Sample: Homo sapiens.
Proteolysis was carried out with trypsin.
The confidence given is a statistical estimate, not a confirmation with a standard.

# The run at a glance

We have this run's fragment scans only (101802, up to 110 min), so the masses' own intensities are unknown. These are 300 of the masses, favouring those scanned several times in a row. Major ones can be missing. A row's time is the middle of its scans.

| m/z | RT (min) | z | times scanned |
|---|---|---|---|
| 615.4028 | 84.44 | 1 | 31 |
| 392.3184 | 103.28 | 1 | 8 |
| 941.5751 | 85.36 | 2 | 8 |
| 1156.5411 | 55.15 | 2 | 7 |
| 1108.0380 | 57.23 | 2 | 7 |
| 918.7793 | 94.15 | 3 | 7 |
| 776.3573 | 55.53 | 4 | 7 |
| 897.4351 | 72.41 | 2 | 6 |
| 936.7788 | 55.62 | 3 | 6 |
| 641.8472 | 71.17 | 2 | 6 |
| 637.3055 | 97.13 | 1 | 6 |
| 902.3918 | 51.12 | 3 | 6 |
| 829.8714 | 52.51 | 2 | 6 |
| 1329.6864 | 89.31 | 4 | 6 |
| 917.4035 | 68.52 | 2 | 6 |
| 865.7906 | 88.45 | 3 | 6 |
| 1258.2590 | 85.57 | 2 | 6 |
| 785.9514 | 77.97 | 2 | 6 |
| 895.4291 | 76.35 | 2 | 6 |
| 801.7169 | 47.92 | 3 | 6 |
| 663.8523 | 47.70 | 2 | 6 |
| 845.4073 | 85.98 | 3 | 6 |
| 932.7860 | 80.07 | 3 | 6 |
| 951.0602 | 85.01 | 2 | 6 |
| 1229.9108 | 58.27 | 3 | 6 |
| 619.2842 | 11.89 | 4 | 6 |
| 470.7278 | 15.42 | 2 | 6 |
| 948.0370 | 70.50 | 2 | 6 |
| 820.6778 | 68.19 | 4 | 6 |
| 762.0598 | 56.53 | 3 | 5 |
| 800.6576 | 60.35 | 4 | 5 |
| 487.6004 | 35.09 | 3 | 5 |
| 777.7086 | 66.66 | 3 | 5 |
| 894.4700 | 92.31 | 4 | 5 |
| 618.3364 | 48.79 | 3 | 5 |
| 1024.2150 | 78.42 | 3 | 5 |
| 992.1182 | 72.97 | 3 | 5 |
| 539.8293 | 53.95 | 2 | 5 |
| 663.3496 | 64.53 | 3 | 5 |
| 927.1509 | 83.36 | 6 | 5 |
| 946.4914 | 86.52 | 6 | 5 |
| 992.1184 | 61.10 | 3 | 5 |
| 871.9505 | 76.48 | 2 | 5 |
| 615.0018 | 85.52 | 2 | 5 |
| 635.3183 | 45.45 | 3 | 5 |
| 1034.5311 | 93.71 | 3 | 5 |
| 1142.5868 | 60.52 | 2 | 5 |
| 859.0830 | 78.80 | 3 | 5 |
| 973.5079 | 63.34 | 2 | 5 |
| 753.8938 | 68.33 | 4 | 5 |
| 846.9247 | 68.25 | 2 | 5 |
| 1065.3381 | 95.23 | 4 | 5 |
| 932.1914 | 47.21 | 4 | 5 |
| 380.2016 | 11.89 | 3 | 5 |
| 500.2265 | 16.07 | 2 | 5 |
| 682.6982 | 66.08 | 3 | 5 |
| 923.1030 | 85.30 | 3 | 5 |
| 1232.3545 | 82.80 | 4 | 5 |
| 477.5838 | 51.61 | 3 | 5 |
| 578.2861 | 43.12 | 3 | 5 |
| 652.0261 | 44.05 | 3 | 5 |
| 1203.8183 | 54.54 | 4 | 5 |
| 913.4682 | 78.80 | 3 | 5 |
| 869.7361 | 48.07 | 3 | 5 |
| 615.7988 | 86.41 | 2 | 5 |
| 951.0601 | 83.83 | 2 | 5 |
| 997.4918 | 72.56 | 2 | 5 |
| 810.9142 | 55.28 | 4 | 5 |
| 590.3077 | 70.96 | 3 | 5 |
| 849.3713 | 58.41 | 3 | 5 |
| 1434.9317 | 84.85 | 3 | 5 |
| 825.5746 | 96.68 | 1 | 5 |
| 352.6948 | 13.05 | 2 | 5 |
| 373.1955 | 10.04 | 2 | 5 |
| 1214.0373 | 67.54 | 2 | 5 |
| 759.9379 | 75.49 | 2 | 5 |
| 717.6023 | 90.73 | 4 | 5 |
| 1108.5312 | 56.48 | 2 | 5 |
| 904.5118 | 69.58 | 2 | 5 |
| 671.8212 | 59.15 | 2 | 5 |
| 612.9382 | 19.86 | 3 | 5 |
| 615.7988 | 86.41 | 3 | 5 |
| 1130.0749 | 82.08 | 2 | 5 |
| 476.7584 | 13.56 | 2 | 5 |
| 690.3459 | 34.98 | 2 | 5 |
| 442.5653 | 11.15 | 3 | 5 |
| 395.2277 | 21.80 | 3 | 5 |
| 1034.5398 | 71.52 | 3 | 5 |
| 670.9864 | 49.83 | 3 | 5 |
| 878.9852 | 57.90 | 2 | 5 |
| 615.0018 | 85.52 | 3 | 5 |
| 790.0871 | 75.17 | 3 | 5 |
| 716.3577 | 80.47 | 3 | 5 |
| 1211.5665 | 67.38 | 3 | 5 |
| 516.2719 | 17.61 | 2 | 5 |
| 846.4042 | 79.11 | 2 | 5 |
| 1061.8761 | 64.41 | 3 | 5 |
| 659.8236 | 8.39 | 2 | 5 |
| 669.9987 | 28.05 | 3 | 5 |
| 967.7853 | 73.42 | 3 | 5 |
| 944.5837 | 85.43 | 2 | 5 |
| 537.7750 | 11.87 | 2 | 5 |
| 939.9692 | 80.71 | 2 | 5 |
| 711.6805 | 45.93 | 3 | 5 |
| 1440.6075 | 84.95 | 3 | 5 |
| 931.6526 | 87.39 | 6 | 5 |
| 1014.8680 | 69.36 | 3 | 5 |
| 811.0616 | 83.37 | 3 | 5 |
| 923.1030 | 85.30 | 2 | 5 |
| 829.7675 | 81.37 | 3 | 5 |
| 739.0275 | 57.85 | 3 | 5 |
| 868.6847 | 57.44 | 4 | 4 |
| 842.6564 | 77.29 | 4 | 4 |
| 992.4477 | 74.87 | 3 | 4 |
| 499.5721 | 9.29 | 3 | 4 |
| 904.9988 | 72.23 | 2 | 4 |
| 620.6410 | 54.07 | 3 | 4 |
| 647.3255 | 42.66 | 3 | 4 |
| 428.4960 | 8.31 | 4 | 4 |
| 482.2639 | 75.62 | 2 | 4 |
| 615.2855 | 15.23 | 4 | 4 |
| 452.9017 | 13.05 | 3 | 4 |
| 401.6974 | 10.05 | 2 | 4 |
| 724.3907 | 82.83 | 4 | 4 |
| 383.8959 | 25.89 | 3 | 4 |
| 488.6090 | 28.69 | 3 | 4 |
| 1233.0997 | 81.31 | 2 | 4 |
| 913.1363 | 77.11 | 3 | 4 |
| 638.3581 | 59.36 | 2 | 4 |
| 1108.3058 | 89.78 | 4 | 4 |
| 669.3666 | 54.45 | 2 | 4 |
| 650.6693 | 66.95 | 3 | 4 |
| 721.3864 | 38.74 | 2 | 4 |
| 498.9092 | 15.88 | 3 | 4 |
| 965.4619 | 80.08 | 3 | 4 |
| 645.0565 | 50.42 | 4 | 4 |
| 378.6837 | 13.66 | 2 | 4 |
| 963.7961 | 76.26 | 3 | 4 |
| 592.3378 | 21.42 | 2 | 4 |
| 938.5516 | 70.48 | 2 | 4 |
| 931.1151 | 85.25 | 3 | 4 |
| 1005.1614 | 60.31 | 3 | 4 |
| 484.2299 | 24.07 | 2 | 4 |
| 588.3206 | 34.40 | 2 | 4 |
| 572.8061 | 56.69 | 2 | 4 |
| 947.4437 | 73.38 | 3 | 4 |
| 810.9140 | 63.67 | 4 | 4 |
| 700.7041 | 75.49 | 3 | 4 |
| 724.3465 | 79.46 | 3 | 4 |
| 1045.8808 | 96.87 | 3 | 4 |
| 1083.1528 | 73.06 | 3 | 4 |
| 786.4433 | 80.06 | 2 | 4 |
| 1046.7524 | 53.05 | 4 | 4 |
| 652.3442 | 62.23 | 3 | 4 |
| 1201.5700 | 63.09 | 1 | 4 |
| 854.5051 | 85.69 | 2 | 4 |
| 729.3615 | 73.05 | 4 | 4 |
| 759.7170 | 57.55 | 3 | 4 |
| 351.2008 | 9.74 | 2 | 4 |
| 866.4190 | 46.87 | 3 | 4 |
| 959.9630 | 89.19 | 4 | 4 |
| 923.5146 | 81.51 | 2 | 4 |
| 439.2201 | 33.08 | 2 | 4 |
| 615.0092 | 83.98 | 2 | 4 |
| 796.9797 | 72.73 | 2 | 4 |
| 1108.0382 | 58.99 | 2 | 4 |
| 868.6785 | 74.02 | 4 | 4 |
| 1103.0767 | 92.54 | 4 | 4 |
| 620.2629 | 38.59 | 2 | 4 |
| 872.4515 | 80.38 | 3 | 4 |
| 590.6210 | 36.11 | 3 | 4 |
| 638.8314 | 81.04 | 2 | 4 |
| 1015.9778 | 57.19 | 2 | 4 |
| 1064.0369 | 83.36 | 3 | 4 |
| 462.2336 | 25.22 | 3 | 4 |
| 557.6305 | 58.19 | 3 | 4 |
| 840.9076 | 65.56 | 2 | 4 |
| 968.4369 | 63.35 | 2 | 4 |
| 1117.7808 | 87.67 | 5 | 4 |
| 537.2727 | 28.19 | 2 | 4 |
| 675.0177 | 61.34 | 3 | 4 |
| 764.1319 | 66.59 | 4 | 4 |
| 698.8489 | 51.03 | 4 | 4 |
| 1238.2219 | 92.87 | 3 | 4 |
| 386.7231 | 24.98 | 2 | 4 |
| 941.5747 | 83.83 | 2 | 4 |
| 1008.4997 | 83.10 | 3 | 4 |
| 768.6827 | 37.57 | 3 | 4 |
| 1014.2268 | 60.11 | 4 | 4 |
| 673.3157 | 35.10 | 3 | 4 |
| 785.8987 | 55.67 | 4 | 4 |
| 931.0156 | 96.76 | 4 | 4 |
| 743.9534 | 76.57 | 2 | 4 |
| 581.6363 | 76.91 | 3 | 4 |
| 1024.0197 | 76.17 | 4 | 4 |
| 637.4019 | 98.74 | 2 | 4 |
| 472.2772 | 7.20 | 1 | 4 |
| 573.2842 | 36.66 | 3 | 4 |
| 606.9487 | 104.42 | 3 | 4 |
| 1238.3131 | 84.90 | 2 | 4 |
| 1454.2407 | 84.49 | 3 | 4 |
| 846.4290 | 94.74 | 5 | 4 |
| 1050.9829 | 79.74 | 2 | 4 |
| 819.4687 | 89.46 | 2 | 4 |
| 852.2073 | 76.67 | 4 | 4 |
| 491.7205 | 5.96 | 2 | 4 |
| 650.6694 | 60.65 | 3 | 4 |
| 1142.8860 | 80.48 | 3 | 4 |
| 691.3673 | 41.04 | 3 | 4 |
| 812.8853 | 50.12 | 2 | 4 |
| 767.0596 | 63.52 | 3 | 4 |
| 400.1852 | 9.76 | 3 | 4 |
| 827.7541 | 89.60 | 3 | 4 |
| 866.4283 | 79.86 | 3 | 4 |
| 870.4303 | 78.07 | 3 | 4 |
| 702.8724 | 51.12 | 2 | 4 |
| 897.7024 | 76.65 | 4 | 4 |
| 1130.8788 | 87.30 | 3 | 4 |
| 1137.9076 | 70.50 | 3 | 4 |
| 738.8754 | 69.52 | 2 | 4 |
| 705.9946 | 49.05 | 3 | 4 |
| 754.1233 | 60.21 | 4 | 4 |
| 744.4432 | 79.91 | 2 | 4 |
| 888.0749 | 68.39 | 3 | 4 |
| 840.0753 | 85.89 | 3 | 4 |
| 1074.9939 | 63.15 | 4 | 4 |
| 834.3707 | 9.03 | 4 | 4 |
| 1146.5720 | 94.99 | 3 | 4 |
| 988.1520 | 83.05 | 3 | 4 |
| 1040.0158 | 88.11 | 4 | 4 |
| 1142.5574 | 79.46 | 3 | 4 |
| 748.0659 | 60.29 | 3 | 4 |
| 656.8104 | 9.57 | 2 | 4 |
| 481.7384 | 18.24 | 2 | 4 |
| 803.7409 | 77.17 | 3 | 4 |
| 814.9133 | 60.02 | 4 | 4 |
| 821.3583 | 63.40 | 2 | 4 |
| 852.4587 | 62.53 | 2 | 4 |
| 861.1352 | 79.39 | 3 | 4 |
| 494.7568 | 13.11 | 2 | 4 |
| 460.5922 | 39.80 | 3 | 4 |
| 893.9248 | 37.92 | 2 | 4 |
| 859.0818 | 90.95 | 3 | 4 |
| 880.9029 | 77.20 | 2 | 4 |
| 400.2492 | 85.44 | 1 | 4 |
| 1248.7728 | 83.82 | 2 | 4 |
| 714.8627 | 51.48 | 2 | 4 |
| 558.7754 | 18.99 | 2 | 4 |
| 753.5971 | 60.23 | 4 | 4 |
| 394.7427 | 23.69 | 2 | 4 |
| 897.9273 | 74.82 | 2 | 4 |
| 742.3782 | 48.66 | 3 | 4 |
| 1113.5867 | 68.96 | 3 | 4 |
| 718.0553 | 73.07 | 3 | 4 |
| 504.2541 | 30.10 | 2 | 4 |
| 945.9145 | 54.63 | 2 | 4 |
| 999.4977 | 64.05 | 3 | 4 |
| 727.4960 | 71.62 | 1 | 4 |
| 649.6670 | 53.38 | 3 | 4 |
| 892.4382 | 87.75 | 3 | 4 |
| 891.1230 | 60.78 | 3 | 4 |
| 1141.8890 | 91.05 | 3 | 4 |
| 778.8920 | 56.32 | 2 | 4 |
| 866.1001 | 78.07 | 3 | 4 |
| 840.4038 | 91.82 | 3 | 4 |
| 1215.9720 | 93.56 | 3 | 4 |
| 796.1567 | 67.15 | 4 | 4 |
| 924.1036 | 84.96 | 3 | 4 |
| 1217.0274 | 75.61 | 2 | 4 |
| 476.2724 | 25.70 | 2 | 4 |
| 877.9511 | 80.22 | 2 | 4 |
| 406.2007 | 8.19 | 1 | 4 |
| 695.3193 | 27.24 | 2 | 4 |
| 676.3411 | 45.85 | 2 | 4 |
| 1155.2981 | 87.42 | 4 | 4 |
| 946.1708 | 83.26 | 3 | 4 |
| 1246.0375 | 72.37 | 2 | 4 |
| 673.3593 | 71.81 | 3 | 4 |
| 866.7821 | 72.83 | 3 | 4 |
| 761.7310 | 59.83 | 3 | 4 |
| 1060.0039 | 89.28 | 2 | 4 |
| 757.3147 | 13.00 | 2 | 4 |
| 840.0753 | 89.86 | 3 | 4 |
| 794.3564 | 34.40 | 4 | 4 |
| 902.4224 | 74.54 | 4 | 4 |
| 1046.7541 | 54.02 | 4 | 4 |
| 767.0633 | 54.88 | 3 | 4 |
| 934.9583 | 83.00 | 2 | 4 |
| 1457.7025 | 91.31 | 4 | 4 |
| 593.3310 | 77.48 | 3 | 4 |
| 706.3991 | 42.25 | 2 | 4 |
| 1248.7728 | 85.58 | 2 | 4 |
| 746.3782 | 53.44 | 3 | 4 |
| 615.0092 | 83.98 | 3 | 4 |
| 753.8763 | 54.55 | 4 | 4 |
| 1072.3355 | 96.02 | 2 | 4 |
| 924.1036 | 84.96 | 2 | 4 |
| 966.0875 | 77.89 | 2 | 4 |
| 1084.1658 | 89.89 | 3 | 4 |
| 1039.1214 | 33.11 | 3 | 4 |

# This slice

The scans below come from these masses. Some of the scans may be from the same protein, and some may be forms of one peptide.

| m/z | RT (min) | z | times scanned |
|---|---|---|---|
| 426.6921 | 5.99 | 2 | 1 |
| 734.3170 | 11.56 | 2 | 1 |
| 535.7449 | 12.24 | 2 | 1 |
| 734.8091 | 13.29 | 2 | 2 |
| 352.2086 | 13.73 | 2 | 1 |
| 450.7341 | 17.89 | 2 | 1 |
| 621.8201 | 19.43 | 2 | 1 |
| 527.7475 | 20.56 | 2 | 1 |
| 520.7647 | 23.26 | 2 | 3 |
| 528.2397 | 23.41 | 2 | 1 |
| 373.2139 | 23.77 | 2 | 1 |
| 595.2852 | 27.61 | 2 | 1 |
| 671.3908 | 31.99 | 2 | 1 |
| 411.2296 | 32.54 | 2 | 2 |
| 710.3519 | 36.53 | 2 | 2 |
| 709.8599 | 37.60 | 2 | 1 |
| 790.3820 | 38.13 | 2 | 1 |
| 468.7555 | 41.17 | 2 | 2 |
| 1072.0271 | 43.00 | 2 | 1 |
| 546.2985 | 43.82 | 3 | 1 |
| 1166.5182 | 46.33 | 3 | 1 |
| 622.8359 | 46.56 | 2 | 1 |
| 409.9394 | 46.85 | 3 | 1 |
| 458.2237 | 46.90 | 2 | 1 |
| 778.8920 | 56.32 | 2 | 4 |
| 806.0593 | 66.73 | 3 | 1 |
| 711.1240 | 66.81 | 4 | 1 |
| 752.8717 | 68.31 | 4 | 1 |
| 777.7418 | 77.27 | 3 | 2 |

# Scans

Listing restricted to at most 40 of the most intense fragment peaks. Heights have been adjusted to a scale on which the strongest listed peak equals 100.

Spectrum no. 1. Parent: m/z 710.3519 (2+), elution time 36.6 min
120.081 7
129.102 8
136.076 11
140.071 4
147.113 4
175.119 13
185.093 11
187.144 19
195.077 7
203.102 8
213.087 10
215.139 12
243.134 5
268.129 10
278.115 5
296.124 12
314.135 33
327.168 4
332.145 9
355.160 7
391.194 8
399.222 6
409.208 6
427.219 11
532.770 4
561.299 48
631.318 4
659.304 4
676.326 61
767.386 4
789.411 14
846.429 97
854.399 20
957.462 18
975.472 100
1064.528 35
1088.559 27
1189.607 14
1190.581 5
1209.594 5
Proposed peptide: ETTIQ(+0.98)GLDGLSER 99%
Protein: Fructose-bisphosphate aldolase B (ALDOB, P05062)
Fragment assignments: y1 175.119 | y3 391.194 | y5 561.299 | y6 676.326 | y7 789.411 | y8 846.429 | y9 975.472 | y10 1088.559 | y11 1189.607 | b3 332.145 | y6-NH3 659.304 | y9-H2O 957.462 | b2-H2O 213.087 | b3-H2O 314.135 | b4-H2O 427.219 | a2 203.102 | int TI-CO 187.144 | int TI 215.139 | int IQ(+0.98) 243.134 | int LDGL 399.222

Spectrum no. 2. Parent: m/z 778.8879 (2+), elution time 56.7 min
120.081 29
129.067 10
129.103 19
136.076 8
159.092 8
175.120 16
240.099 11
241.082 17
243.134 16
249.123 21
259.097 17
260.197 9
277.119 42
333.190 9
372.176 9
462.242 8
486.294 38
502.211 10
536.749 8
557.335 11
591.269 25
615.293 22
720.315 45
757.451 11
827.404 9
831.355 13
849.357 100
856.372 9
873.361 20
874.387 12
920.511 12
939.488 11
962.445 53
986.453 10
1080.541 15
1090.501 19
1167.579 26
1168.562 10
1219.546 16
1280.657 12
Proposed peptide: FELSC(+57.02)YSLAPQ(+0.98)IK 95%
Protein: Argininosuccinate synthase (ASS1, P00966)
Fragment assignments: y2 260.197 | y4 486.294 | y5 557.335 | y7 757.451 | y8 920.511 | y9 1080.541 | y10 1167.579 | y11 1280.657 | b2 277.119 | y1-H2O 129.103 | a2 249.123 | Imm-F 120.081 | Imm-Y 136.076

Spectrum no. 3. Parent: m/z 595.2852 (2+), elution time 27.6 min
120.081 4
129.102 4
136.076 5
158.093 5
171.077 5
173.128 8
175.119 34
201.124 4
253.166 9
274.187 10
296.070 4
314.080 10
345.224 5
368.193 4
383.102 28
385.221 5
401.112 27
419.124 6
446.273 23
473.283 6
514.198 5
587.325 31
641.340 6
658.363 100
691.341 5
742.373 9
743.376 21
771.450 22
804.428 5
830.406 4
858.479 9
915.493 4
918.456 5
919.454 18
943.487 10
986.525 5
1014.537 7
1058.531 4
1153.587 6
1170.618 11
Proposed peptide: C(+39.99)STSIANQAVR 70%
Protein: PDZ and LIM domain protein 2 (PDLIM2, Q96JY6), if the peptide is right
Fragment assignments: y1 175.119 | y2 274.187 | y3 345.224 | y4 473.283 | y5 587.325 | y6 658.363 | y7 771.450 | y8 858.479 | b4 419.124 | y1-NH3 158.093 | y6-NH3 641.340 | b3-H2O 314.080 | b4-H2O 401.112 | b5-H2O 514.198 | int SI-CO 173.128 | int SI 201.124

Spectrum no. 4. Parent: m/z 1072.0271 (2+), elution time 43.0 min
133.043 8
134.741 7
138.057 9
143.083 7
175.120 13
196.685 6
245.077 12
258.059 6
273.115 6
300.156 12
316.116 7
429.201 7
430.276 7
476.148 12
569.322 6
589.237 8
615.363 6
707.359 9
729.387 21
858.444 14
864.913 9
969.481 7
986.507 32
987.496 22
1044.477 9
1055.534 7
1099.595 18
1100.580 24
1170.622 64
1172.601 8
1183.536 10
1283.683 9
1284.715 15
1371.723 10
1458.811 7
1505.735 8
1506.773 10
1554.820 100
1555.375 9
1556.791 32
Proposed peptide: IADQ(+0.98)C(+57.02)PSSLAIQENANALAR 98%
Protein: Fructose-bisphosphate aldolase B (ALDOB, P05062)
Fragment assignments: y1 175.120 | y4 430.276 | y6 615.363 | y7 729.387 | y8 858.444 | y9 986.507 | y10 1099.595 | y11 1170.622 | y12 1283.683 | y15 1554.820 | b3 300.156 | b4 429.201 | b5 589.237 | b10 1044.477 | y9-NH3 969.481 | int DQ(+0.98) 245.077 | int ADQ(+0.98) 316.116 | int ADQ(+0.98)C(+57.02) 476.148 | Imm-C(cam) 133.043

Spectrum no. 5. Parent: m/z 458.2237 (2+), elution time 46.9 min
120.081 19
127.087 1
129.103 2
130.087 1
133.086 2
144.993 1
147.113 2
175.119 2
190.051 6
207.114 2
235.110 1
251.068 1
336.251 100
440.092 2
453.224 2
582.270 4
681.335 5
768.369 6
Proposed peptide: FSVQ(+0.98)MFR 99%
Protein: Uromodulin (UMOD, P07911)
Fragment assignments: y1 175.119 | y3 453.224 | y4 582.270 | y5 681.335 | y6 768.369 | b2 235.110 | a2 207.114 | Imm-F 120.081

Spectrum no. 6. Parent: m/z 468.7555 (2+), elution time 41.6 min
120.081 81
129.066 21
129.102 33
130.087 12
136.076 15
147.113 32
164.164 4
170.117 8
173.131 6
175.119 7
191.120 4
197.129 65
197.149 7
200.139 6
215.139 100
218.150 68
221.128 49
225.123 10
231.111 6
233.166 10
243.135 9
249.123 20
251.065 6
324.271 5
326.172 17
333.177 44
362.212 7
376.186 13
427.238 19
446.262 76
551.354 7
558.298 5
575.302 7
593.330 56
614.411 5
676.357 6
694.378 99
Proposed peptide: EITFLDAK 99%
Protein: Inverted formin-2 (INF2, Q27J81)
Fragment assignments: y1 147.113 | y2 218.150 | y3 333.177 | y4 446.262 | y5 593.330 | y6 694.378 | b2 243.135 | y1-H2O 129.102 | y1-NH3 130.087 | y2-H2O 200.139 | b2-H2O 225.123 | b3-H2O 326.172 | a2 215.139 | int TF-CO 221.128 | int TF-H2O 231.111 | int TF 249.123 | int FLD 376.186 | Imm-F 120.081

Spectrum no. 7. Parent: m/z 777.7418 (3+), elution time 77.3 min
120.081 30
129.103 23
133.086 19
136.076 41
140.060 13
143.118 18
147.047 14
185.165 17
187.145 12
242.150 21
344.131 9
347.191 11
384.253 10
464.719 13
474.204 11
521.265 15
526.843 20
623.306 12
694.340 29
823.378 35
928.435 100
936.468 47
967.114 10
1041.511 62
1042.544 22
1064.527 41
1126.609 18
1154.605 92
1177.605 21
Proposed peptide: LRDLEDADLLIQLEAFEEAK 90%
Protein: Inverted formin-2 (INF2, Q27J81)
Fragment assignments: y3 347.191 | y5 623.306 | y6 694.340 | y7 823.378 | y8 936.468 | y9 1064.527 | y10 1177.605 | b8 928.435 | b8²⁺ 464.719 | b9 1041.511 | b9²⁺ 521.265 | b10 1154.605 | y1-H2O 129.103 | a10 1126.609 | int IQ 242.150 | Imm-F 120.081

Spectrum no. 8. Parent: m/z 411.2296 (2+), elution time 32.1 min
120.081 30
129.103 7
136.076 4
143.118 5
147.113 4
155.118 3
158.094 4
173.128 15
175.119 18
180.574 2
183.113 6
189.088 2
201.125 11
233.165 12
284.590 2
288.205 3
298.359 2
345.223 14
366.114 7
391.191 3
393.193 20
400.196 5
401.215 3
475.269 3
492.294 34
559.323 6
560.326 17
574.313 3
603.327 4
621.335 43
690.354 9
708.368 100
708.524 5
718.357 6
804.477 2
Proposed peptide: LSEFGIR 99%
Protein: SUMO-activating enzyme subunit 2 (UBA2, Q9UBT2)
Fragment assignments: y1 175.119 | y2 288.205 | y3 345.223 | y4 492.294 | y5 621.335 | y6 708.368 | b2 201.125 | y1-NH3 158.094 | y4-NH3 475.269 | y5-H2O 603.327 | y6-H2O 690.354 | b2-H2O 183.113 | a2 173.128 | Imm-F 120.081

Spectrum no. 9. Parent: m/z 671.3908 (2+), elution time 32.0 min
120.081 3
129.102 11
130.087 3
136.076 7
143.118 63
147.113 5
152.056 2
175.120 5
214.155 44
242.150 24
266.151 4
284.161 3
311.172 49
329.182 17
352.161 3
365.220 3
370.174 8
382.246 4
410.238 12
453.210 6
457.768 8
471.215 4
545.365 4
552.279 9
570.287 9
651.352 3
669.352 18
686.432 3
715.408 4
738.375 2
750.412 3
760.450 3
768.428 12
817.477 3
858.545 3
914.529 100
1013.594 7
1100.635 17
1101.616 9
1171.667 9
Proposed peptide: (+57.02)-LASVPGSQTVVVK 85%
Protein: Podocalyxin (PODXL, O00592)
Fragment assignments: y1 147.113 | y5 545.365 | y7 760.450 | y8 817.477 | y9 914.529 | y9²⁺ 457.768 | y10 1013.594 | y11 1100.635 | y12 1171.667 | b2 242.150 | b3 329.182 | b7 669.352 | y1-H2O 129.102 | y1-NH3 130.087 | b3-H2O 311.172 | b4-H2O 410.238 | b7-H2O 651.352 | a1 143.118 | a2 214.155 | int SVP-H2O 266.151 | int SVP 284.161 | int PGSQ 370.174 | int PGSQTV 570.287

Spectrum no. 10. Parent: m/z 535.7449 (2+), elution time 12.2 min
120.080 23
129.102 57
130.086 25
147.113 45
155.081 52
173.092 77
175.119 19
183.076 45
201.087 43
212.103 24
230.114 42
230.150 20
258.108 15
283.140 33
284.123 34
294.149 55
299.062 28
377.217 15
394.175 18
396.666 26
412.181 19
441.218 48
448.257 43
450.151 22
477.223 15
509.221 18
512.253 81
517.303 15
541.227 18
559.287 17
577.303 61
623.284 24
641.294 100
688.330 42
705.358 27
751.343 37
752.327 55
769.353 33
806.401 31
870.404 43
Proposed peptide: EATQEAFM(+15.99)K 99%
Protein: Fructose-bisphosphate aldolase B (ALDOB, P05062)
Fragment assignments: y1 147.113 | y2 294.149 | y3 441.218 | y4 512.253 | y5 641.294 | y6 769.353 | y7 870.404 | b2 201.087 | y1-H2O 129.102 | y1-NH3 130.086 | y2-CH4SO 230.150 | y3-CH4SO 377.217 | y4-CH4SO 448.257 | y5-CH4SO 577.303 | y5-H2O 623.284 | y6-CH4SO 705.358 | y6-H2O 751.343 | y6-NH3 752.327 | y7-CH4SO 806.401 | b2-H2O 183.076 | b3-H2O 284.123 | b4-H2O 412.181 | b5-H2O 541.227 | a2 173.092 | int TQ-H2O 212.103 | int TQ 230.114 | int QE 258.108 | Imm-F 120.080

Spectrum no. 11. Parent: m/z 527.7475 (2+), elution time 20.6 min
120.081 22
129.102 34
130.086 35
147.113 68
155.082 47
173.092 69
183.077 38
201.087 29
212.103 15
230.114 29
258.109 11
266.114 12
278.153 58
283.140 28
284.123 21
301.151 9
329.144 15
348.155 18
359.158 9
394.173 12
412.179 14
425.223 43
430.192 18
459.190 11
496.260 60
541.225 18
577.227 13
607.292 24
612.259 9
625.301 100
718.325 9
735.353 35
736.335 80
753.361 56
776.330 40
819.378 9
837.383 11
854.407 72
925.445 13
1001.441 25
Against scan 10, the neutral mass is about 15.99 Da lighter. Shared peaks include that scan's b2 and y1. Shifted by that mass: that scan's y2 to 278.153, y3 to 425.223, y4 to 496.260, y5 to 625.301, y6 to 753.361.
Proposed peptide: EATQEAFMK 99%
Protein: Fructose-bisphosphate aldolase B (ALDOB, P05062)
Fragment assignments: y1 147.113 | y2 278.153 | y3 425.223 | y4 496.260 | y5 625.301 | y6 753.361 | y7 854.407 | y8 925.445 | b2 201.087 | b4 430.192 | y1-H2O 129.102 | y1-NH3 130.086 | y5-H2O 607.292 | y6-H2O 735.353 | y6-NH3 736.335 | y7-NH3 837.383 | b2-H2O 183.077 | b3-H2O 284.123 | b4-H2O 412.179 | b5-H2O 541.225 | b6-H2O 612.259 | a2 173.092 | int TQ-H2O 212.103 | int TQ 230.114 | int QE 258.109 | int ATQ-H2O 283.140 | int ATQ 301.151 | int QEA 329.144 | int EAF 348.155 | int TQE 359.158 | Imm-F 120.081

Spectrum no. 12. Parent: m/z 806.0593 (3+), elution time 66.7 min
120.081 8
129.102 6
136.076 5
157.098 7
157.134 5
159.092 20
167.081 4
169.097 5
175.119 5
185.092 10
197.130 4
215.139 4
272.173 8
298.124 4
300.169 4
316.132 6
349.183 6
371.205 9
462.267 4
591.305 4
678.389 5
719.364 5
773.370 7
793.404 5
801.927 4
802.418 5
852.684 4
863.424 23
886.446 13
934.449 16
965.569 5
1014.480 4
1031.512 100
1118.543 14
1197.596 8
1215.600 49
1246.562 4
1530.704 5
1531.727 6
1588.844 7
Proposed peptide: AIWIEC(+57.02)LPSMPSPAGSQELSSR 99%
Protein: Zinc finger protein 185 (ZNF185, O15231)
Fragment assignments: y1 175.119 | y3 349.183 | y4 462.267 | y5 591.305 | y6 719.364 | y8 863.424 | y9 934.449 | y10 1031.512 | y11 1118.543 | y12 1215.600 | y15 1530.704 | b3 371.205 | b6 773.370 | b7 886.446 | y10-NH3 1014.480 | y12-H2O 1197.596 | a2 157.134 | int PS-CO 157.098 | int PS-H2O 167.081 | int PA 169.097 | int PS 185.092 | int IW-CO 272.173 | int PSM-H2O 298.124 | int IW 300.169 | int PSM 316.132 | Imm-W 159.092

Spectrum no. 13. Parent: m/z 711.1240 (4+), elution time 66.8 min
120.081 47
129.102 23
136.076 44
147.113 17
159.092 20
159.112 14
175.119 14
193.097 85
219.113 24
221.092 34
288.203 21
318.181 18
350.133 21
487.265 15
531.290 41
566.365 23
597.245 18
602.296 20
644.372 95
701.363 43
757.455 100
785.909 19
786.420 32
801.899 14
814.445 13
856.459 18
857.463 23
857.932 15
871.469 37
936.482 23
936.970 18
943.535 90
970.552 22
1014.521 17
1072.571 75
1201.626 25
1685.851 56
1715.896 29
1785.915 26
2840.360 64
Proposed peptide: KLGC(+57.02)E(+14.02)VLGVSVDSQFTHLAWINTPR 70% / K(+14.02)LGC(+57.02)EVLGVSVDSQFTHLAWINTPR 15%
The site of the modification is ambiguous.
Protein: Peroxiredoxin-2 (PRDX2, P32119)
Fragment assignments for the first candidate: y1 175.119 | y4 487.265 | y6 786.420 | y7 857.463 | y13²⁺ 785.909 | y14 1685.851 | y18²⁺ 1014.521 | b5 602.296 | b6 701.363 | b7 814.445 | b8 871.469 | b9 970.552 | b17²⁺ 936.482 | Imm-F 120.081 | Imm-W 159.092

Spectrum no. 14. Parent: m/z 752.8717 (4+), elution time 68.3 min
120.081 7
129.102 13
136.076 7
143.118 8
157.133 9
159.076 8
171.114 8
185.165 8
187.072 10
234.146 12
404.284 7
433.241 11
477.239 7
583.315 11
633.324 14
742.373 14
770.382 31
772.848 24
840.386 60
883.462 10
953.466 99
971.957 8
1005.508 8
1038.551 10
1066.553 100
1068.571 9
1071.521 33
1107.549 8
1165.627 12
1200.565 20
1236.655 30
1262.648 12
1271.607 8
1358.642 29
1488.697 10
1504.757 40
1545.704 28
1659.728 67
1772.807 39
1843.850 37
Proposed peptide: DADLRPGDIIVAIN(+0.98)GESAEGMLHAEAQSK 98%
Protein: PDZ and LIM domain protein 2 (PDLIM2, Q96JY6)
Fragment assignments: y2 234.146 | y4 433.241 | y6 633.324 | y7 770.382 | y8 883.462 | y10 1071.521 | y11 1200.565 | y12 1271.607 | y13 1358.642 | y15²⁺ 772.848 | y16 1659.728 | y17 1772.807 | y18 1843.850 | y19²⁺ 971.957 | b2 187.072 | b8 840.386 | b9 953.466 | b9²⁺ 477.239 | b10 1066.553 | b11 1165.627 | b11²⁺ 583.315 | b12 1236.655 | y1-H2O 129.102 | b15-NH3 1504.757 | a2 159.076 | int VA-CO 143.118 | int VA 171.114

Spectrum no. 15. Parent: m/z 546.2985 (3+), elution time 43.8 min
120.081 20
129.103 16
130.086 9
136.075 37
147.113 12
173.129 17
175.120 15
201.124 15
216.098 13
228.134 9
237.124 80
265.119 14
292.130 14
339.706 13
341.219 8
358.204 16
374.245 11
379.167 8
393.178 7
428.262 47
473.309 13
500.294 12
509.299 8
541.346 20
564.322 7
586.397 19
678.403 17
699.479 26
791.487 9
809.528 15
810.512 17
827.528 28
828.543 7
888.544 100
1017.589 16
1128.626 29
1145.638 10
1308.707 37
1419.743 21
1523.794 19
Proposed peptide: LSQYQEPLHLPGVR 99%
Protein: Propionyl-CoA carboxylase alpha chain, mitochondrial (PCCA, P05165)
Fragment assignments: y1 175.120 | y4 428.262 | y5 541.346 | y6 678.403 | y6²⁺ 339.706 | y7 791.487 | y8 888.544 | y9 1017.589 | y9²⁺ 509.299 | y10 1145.638 | y11 1308.707 | y13 1523.794 | b2 201.124 | y9-H2O²⁺ 500.294 | y10-NH3 1128.626 | y10-H2O²⁺ 564.322 | y12-NH3 1419.743 | a2 173.129 | int SQ 216.098 | int QY 292.130 | Imm-Y 136.075
Probably co-isolated: TYQLLVQVK (2+, m/z 546.33): y1 147.113 | b2 265.119 | b3 393.178 | y4 473.309 | y5 586.397 | y6 699.479

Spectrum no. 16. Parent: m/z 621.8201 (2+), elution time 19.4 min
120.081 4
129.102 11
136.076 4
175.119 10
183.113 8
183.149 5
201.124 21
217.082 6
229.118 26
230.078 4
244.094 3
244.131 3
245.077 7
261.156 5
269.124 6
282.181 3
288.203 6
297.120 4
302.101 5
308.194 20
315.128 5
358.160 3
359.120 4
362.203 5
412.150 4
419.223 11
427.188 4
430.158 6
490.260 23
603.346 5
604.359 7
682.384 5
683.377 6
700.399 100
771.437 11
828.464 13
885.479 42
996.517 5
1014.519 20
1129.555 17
Proposed peptide: LDQ(+0.98)GGAPLAGTNK 99%
Protein: Fructose-bisphosphate aldolase B (ALDOB, P05062)
Fragment assignments: y2 261.156 | y3 362.203 | y4 419.223 | y5 490.260 | y6 603.346 | y7 700.399 | y8 771.437 | y9 828.464 | y10 885.479 | y11 1014.519 | y12 1129.555 | b2 229.118 | b3 358.160 | y1-H2O 129.102 | y2-NH3 244.131 | y7-H2O 682.384 | y7-NH3 683.377 | y11-H2O 996.517 | a2 201.124 | int DQ(+0.98)-CO 217.082 | int Q(+0.98)GG 244.094 | int DQ(+0.98) 245.077 | int APL 282.181 | int DQ(+0.98)G 302.101 | int Q(+0.98)GGA 315.128 | int DQ(+0.98)GG 359.120

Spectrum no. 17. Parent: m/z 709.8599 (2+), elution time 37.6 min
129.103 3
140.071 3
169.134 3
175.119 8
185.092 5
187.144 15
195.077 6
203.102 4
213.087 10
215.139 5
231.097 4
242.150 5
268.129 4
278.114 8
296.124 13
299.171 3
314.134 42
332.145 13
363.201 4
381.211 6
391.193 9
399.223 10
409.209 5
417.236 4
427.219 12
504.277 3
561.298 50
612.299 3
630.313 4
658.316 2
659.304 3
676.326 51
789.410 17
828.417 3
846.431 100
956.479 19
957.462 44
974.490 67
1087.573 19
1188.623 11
Against scan 1, the neutral mass is about 0.98 Da lighter. Recurring here: that scan's b3, y1, y3, y5, y6, y7 and y8. Moved by the same mass: that scan's y9 to 974.490, y10 to 1087.573, y11 to 1188.623.
Proposed peptide: ETTIQGLDGLSER 99%
Protein: Fructose-bisphosphate aldolase B (ALDOB, P05062)
Fragment assignments: y1 175.119 | y3 391.193 | y4 504.277 | y5 561.298 | y6 676.326 | y7 789.410 | y8 846.431 | y9 974.490 | y10 1087.573 | y11 1188.623 | b2 231.097 | b3 332.145 | b6 630.313 | y6-H2O 658.316 | y6-NH3 659.304 | y8-H2O 828.417 | y9-H2O 956.479 | y9-NH3 957.462 | b2-H2O 213.087 | b3-H2O 314.134 | b4-H2O 427.219 | b6-H2O 612.299 | a2 203.102 | int TI-CO 187.144 | int TI 215.139 | int IQ 242.150 | int IQG 299.171 | int LDGL 399.223

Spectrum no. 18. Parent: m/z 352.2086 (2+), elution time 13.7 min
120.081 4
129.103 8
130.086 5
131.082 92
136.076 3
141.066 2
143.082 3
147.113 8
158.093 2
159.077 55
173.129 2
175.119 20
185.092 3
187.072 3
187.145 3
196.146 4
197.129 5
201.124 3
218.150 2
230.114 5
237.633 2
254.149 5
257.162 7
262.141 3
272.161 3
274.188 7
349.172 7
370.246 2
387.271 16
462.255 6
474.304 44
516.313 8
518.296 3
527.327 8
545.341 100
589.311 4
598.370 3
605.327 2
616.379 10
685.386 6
Proposed peptide: SAASLVR 99%
Protein: Zinc finger protein 185 (ZNF185, O15231)
Fragment assignments: y1 175.119 | y2 274.188 | y3 387.271 | y4 474.304 | y5 545.341 | y6 616.379 | b2 159.077 | b3 230.114 | y1-NH3 158.093 | y2-NH3 257.162 | y3-NH3 370.246 | y5-H2O 527.327 | y6-H2O 598.370 | b2-H2O 141.066 | a2 131.082 | int AA 143.082 | int SL-CO 173.129 | int SL 201.124 | int ASL-H2O 254.149 | int ASL 272.161

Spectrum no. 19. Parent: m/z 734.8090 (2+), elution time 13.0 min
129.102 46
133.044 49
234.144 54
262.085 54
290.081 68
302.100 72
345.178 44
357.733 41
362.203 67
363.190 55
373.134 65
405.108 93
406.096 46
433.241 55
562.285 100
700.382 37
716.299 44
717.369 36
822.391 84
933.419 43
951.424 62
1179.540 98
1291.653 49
Proposed peptide: C(+57.02)EDLETQTQ(+0.98)SEK 60% / C(+57.02)EDLETQ(+0.98)TQSEK 30%
The site of the modification is ambiguous.
Protein: Podocalyxin (PODXL, O00592)
Fragment assignments for the first candidate: y3 363.190 | y7 822.391 | y8 951.424 | y10 1179.540 | b2 290.081 | b3 405.108 | y1-H2O 129.102 | y3-H2O 345.178 | y8-H2O 933.419 | a1 133.044 | a2 262.085

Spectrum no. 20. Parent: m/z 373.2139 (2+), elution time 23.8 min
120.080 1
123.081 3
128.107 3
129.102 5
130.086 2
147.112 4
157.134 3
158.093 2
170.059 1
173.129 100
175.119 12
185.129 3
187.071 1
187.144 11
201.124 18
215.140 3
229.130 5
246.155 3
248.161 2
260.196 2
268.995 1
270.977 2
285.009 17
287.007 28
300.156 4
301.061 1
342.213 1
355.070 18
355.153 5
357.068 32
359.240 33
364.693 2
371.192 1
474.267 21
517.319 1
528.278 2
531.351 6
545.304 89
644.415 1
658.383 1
Proposed peptide: SLADIAR 99%
Protein: Proteasome subunit alpha type-3 (PSMA3, P25788)
Fragment assignments: y1 175.119 | y2 246.155 | y3 359.240 | y4 474.267 | y5 545.304 | y6 658.383 | b2 201.124 | y1-NH3 158.093 | y2-NH3 229.130 | y3-NH3 342.213 | y5-NH3 528.278 | a2 173.129 | int LA-CO 157.134 | int LA 185.129 | int AD 187.071 | int LAD 300.156 | int ADIA 371.192

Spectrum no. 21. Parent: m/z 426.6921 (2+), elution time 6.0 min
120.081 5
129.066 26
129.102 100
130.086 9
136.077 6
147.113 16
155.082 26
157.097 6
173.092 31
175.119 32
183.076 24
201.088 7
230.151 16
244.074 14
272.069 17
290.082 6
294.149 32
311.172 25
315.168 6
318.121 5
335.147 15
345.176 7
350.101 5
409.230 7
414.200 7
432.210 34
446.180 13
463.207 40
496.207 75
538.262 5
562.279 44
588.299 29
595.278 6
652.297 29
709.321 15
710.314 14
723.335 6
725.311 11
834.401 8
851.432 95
Proposed peptide: EAGVSDM(+15.99)K 99%
Protein: Podocalyxin (PODXL, O00592)
Fragment assignments: y1 147.113 | y2 294.149 | y4 496.207 | y5 595.278 | y6 652.297 | y7 723.335 | b2 201.088 | y1-H2O 129.102 | y1-NH3 130.086 | y2-CH4SO 230.151 | y3-CH4SO 345.176 | y4-CH4SO 432.210 | y6-CH4SO 588.299 | b2-H2O 183.076 | a2 173.092 | int AGVS 315.168 | int SDM(+15.99) 350.101

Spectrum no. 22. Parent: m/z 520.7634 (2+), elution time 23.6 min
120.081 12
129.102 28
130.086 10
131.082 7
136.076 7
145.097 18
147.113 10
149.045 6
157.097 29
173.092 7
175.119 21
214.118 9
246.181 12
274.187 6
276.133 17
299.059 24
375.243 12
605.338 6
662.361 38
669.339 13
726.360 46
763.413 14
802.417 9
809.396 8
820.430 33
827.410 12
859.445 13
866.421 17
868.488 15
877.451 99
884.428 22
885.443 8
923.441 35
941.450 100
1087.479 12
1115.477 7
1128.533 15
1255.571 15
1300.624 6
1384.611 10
Proposed peptide: VGGTGM(+15.99)FTVR 99%
Protein: Uromodulin (UMOD, P07911)
Fragment assignments: y1 175.119 | y2 274.187 | y5 669.339 | y6 726.360 | y7 827.410 | y8 884.428 | y9 941.450 | b2 157.097 | b3 214.118 | y5-CH4SO 605.338 | y6-CH4SO 662.361 | y7-CH4SO 763.413 | y7-H2O 809.396 | y8-CH4SO 820.430 | y9-CH4SO 877.451 | y9-H2O 923.441 | a2 129.102 | Imm-F 120.081

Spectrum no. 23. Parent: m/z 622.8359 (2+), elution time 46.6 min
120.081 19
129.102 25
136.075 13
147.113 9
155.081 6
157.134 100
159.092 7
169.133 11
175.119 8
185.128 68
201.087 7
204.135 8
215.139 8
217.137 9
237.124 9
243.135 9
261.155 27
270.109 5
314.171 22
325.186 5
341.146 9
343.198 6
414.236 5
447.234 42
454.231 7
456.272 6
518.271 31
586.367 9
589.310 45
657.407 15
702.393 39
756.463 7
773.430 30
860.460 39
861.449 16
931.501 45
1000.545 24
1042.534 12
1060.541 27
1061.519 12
Proposed peptide: ALQ(+0.98)ASALAAWGGK 99%
Protein: Fructose-bisphosphate aldolase B (ALDOB, P05062)
Fragment assignments: y1 147.113 | y2 204.135 | y3 261.155 | y4 447.234 | y5 518.271 | y6 589.310 | y7 702.393 | y8 773.430 | y9 860.460 | y10 931.501 | y11 1060.541 | b2 185.128 | b3 314.171 | y1-H2O 129.102 | y11-H2O 1042.534 | b5-H2O 454.231 | a2 157.134 | int Q(+0.98)A 201.087 | int LQ(+0.98)-CO 215.139 | int LQ(+0.98) 243.135 | int ASAL 343.198 | Imm-W 159.092

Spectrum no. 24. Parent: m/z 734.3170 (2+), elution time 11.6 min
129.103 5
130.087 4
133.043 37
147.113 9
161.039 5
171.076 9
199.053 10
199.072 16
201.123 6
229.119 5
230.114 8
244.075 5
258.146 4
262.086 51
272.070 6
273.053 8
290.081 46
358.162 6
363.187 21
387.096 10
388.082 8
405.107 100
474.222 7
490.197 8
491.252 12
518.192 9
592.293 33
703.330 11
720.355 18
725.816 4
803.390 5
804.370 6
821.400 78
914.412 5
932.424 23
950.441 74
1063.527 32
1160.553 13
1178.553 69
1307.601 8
Proposed peptide: C(+57.02)EDLETQTQSEK 99%
Protein: Podocalyxin (PODXL, O00592)
Fragment assignments: y1 147.113 | y3 363.187 | y5 592.293 | y6 720.355 | y7 821.400 | y8 950.441 | y9 1063.527 | y10 1178.553 | y11 1307.601 | b2 290.081 | b3 405.107 | b4 518.192 | y1-H2O 129.103 | y1-NH3 130.087 | y2-H2O 258.146 | y4-NH3 474.222 | y6-NH3 703.330 | y7-H2O 803.390 | y7-NH3 804.370 | y8-H2O 932.424 | y10-H2O 1160.553 | b2-H2O 272.070 | b3-H2O 387.096 | a1 133.043 | a2 262.086 | a4 490.197 | int DL-CO 201.123 | int DL 229.119 | int TQ 230.114 | int EDL 358.162

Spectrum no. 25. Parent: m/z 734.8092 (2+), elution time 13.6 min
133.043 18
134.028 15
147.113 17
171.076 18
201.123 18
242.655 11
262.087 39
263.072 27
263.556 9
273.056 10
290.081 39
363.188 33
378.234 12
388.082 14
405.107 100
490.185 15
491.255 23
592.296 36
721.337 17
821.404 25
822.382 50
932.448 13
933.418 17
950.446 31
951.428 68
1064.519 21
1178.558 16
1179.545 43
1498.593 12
Relative to scan 24, the neutral mass is about 0.98 Da heavier. Recurring here: that scan's b2, b3, y1, y3 and y5. Shifted by that mass: that scan's y6 to 721.337, y7 to 822.382, y8 to 951.428, y9 to 1064.519, y10 to 1179.545.
Proposed peptide: C(+57.02)EDLETQ(+0.98)TQSEK 98%
Protein: Podocalyxin (PODXL, O00592)
Fragment assignments: y1 147.113 | y3 363.188 | y5 592.296 | y6 721.337 | y7 822.382 | y8 951.428 | y9 1064.519 | y10 1179.545 | b2 290.081 | b3 405.107 | y8-H2O 933.418 | a1 133.043 | a2 262.087

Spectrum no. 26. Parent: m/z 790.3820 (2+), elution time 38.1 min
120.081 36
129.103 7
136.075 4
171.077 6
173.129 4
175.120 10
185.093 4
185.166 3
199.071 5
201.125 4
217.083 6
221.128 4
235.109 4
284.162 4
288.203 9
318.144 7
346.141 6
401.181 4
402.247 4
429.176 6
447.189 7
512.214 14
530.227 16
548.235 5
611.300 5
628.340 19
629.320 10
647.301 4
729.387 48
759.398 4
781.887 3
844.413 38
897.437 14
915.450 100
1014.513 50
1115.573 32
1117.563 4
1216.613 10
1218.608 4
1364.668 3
Proposed peptide: Q(+0.98)SFTTVADTPENLR 99%
Protein: Isoform 2 of Nebulette (NEBL, O76041-2)
Fragment assignments: y1 175.120 | y2 288.203 | y3 402.247 | y5 628.340 | y6 729.387 | y7 844.413 | y8 915.450 | y9 1014.513 | y10 1115.573 | y11 1216.613 | b2 217.083 | y8-H2O 897.437 | b2-H2O 199.071 | b3-H2O 346.141 | b4-H2O 447.189 | b5-H2O 548.235 | b6-H2O 647.301 | int TV-CO 173.129 | int TV 201.125 | int SF 235.109 | Imm-F 120.081

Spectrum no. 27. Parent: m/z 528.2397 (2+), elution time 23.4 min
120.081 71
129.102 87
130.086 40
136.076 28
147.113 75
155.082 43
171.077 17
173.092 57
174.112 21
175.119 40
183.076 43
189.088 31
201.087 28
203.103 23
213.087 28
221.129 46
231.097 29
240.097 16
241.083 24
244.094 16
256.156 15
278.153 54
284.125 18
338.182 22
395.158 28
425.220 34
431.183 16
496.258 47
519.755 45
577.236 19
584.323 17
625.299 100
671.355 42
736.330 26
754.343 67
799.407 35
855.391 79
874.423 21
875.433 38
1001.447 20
Compared with scan 11, this peptide measures about 0.98 Da heavier. Recurring here: scan 11's b2, y1, y2, y3, y4 and y5. Shifted by that mass: scan 11's y6 to 754.343, y7 to 855.391.
Proposed peptide: EATQ(+0.98)EAFMK 99%
Protein: Fructose-bisphosphate aldolase B (ALDOB, P05062)
Fragment assignments: y1 147.113 | y2 278.153 | y3 425.220 | y4 496.258 | y5 625.299 | y6 754.343 | y7 855.391 | b2 201.087 | y1-H2O 129.102 | y1-NH3 130.086 | y6-H2O 736.330 | b2-H2O 183.076 | b3-H2O 284.125 | a2 173.092 | int TQ(+0.98)-CO 203.103 | int TQ(+0.98)-H2O 213.087 | int TQ(+0.98) 231.097 | Imm-F 120.081

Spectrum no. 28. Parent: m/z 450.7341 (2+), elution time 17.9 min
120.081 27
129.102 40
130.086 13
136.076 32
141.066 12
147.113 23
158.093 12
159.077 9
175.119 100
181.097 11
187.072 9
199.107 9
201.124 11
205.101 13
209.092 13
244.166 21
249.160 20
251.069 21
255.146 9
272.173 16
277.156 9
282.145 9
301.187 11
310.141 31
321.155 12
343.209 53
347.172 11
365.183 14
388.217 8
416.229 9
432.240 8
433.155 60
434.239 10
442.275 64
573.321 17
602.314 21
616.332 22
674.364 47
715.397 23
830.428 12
Proposed peptide: EPTMVAPR 99%
Protein: Inverted formin-2 (INF2, Q27J81)
Fragment assignments: y1 175.119 | y2 272.173 | y3 343.209 | y4 442.275 | y5 573.321 | y6 674.364 | y1-NH3 158.093 | y2-NH3 255.146 | b2-H2O 209.092 | b3-H2O 310.141 | a2 199.107
Probably co-isolated: ADVDISGPK (2+, m/z 451.23): y1 147.113 | b2 187.072 | y2 244.166 | y3 301.187 | y4 388.217 | y6 616.332 | y7 715.397 | y8 830.428

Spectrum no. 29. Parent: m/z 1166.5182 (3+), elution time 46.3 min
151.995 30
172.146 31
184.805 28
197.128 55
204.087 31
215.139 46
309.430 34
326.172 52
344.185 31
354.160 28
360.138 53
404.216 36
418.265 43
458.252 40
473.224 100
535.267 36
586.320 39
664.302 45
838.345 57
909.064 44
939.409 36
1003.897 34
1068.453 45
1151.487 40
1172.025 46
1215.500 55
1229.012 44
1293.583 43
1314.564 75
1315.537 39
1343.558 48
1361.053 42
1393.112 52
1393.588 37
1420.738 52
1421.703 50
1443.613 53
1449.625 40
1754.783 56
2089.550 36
Proposed peptide: LTEELQTVENGYHDNPTLEVM(+15.99)ETSSEMQEK 90%
Protein: Podocalyxin (PODXL, O00592)
Fragment assignments: y3 404.216 | y4 535.267 | y5 664.302 | y7 838.345 | y8 939.409 | y9 1068.453 | y10 1215.500 | y11 1314.564 | y12 1443.613 | y15 1754.783 | b2 215.139 | b3 344.185 | b4 473.224 | b5 586.320 | y10-CH4SO 1151.487 | b2-H2O 197.128 | b3-H2O 326.172

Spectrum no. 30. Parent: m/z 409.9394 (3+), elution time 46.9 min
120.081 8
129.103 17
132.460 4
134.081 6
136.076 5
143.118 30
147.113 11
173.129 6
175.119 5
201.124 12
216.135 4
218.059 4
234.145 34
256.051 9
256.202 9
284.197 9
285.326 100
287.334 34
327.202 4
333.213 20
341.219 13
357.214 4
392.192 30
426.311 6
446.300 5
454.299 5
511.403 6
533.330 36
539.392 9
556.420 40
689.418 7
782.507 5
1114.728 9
Proposed peptide: IK(+42.01)LGLKSLVSK 40% / (+42.01)-IKLGLKSLVSK 35% / IK(+42.01)LGIKSLVSK 10% / IKLGLK(+42.01)SLVSK 5%
Protein: Histone H1.4 (H1-4, P10412) (or a close relative)
Fragment assignments for the first candidate: y1 147.113 | y2 234.145 | y3 333.213 | y4 446.300 | y5 533.330 | y10 1114.728 | b2 284.197 | b4 454.299 | b7 782.507 | y1-H2O 129.103 | y2-H2O 216.135 | a2 256.202 | int K(+42.01)LG 341.219 | Imm-K(ac) 143.118

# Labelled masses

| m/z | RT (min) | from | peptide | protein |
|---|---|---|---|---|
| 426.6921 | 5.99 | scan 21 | EAGVSDM(+15.99)K | PODXL |
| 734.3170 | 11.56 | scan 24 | C(+57.02)EDLETQTQSEK | PODXL |
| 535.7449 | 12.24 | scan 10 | EATQEAFM(+15.99)K | ALDOB |
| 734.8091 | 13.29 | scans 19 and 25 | C(+57.02)EDLETQ(+0.98)TQSEK | PODXL |
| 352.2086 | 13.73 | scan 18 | SAASLVR | ZNF185 |
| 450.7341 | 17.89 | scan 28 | EPTMVAPR | INF2 |
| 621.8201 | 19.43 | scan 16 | LDQ(+0.98)GGAPLAGTNK | ALDOB |
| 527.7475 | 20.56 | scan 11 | EATQEAFMK | ALDOB |
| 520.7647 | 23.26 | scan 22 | VGGTGM(+15.99)FTVR | UMOD |
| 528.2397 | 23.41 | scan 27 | EATQ(+0.98)EAFMK | ALDOB |
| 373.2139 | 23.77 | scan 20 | SLADIAR | PSMA3 |
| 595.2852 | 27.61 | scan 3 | C(+39.99)STSIANQAVR (uncertain) | PDLIM2, if the peptide is right |
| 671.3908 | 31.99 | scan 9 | (+57.02)-LASVPGSQTVVVK | PODXL |
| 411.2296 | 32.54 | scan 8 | LSEFGIR | UBA2 |
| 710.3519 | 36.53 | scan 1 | ETTIQ(+0.98)GLDGLSER | ALDOB |
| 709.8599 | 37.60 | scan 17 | ETTIQGLDGLSER | ALDOB |
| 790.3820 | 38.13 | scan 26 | Q(+0.98)SFTTVADTPENLR | NEBL |
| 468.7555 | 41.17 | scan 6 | EITFLDAK | INF2 |
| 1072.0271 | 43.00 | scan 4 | IADQ(+0.98)C(+57.02)PSSLAIQENANALAR | ALDOB |
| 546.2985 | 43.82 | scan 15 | LSQYQEPLHLPGVR | PCCA |
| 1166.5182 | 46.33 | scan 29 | LTEELQTVENGYHDNPTLEVM(+15.99)ETSSEMQEK | PODXL |
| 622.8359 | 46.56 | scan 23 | ALQ(+0.98)ASALAAWGGK | ALDOB |
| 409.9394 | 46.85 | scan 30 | IK(+42.01)LGLKSLVSK (site uncertain) | H1-4 (or a close relative) |
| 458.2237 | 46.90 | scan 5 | FSVQ(+0.98)MFR | UMOD |
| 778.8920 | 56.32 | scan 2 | FELSC(+57.02)YSLAPQ(+0.98)IK | ASS1 |
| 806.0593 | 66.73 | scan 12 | AIWIEC(+57.02)LPSMPSPAGSQELSSR | ZNF185 |
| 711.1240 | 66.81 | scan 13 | KLGC(+57.02)E(+14.02)VLGVSVDSQFTHLAWINTPR (site uncertain) | PRDX2 |
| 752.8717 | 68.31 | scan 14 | DADLRPGDIIVAIN(+0.98)GESAEGMLHAEAQSK | PDLIM2 |
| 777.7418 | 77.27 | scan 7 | LRDLEDADLLIQLEAFEEAK | INF2 |

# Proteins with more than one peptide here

- Scans 1, 4, 10, 11, 16, 17, 23 and 27: 5 peptides of Fructose-bisphosphate aldolase B (ALDOB, P05062). These scans cover residues 109-134, 154-173, 305-317 and 322-330 of its 364 residues.
- Scans 5 and 22: 2 peptides of Uromodulin (UMOD, P07911). These scans cover residues 450-459 and 548-554 of its 640 residues.
- Scans 6, 7 and 28: 3 peptides of Inverted formin-2 (INF2, Q27J81). These scans cover residues 233-252, 615-622 and 629-636 of its 1249 residues.
- Scans 9, 19, 21, 24, 25 and 29: 4 peptides of Podocalyxin (PODXL, O00592). These scans cover residues 344-355, 399-411, 437-444 and 496-525 of its 558 residues.
- Scans 12 and 18: 2 peptides of Zinc finger protein 185 (ZNF185, O15231). These scans cover residues 114-120 and 257-278 of its 689 residues.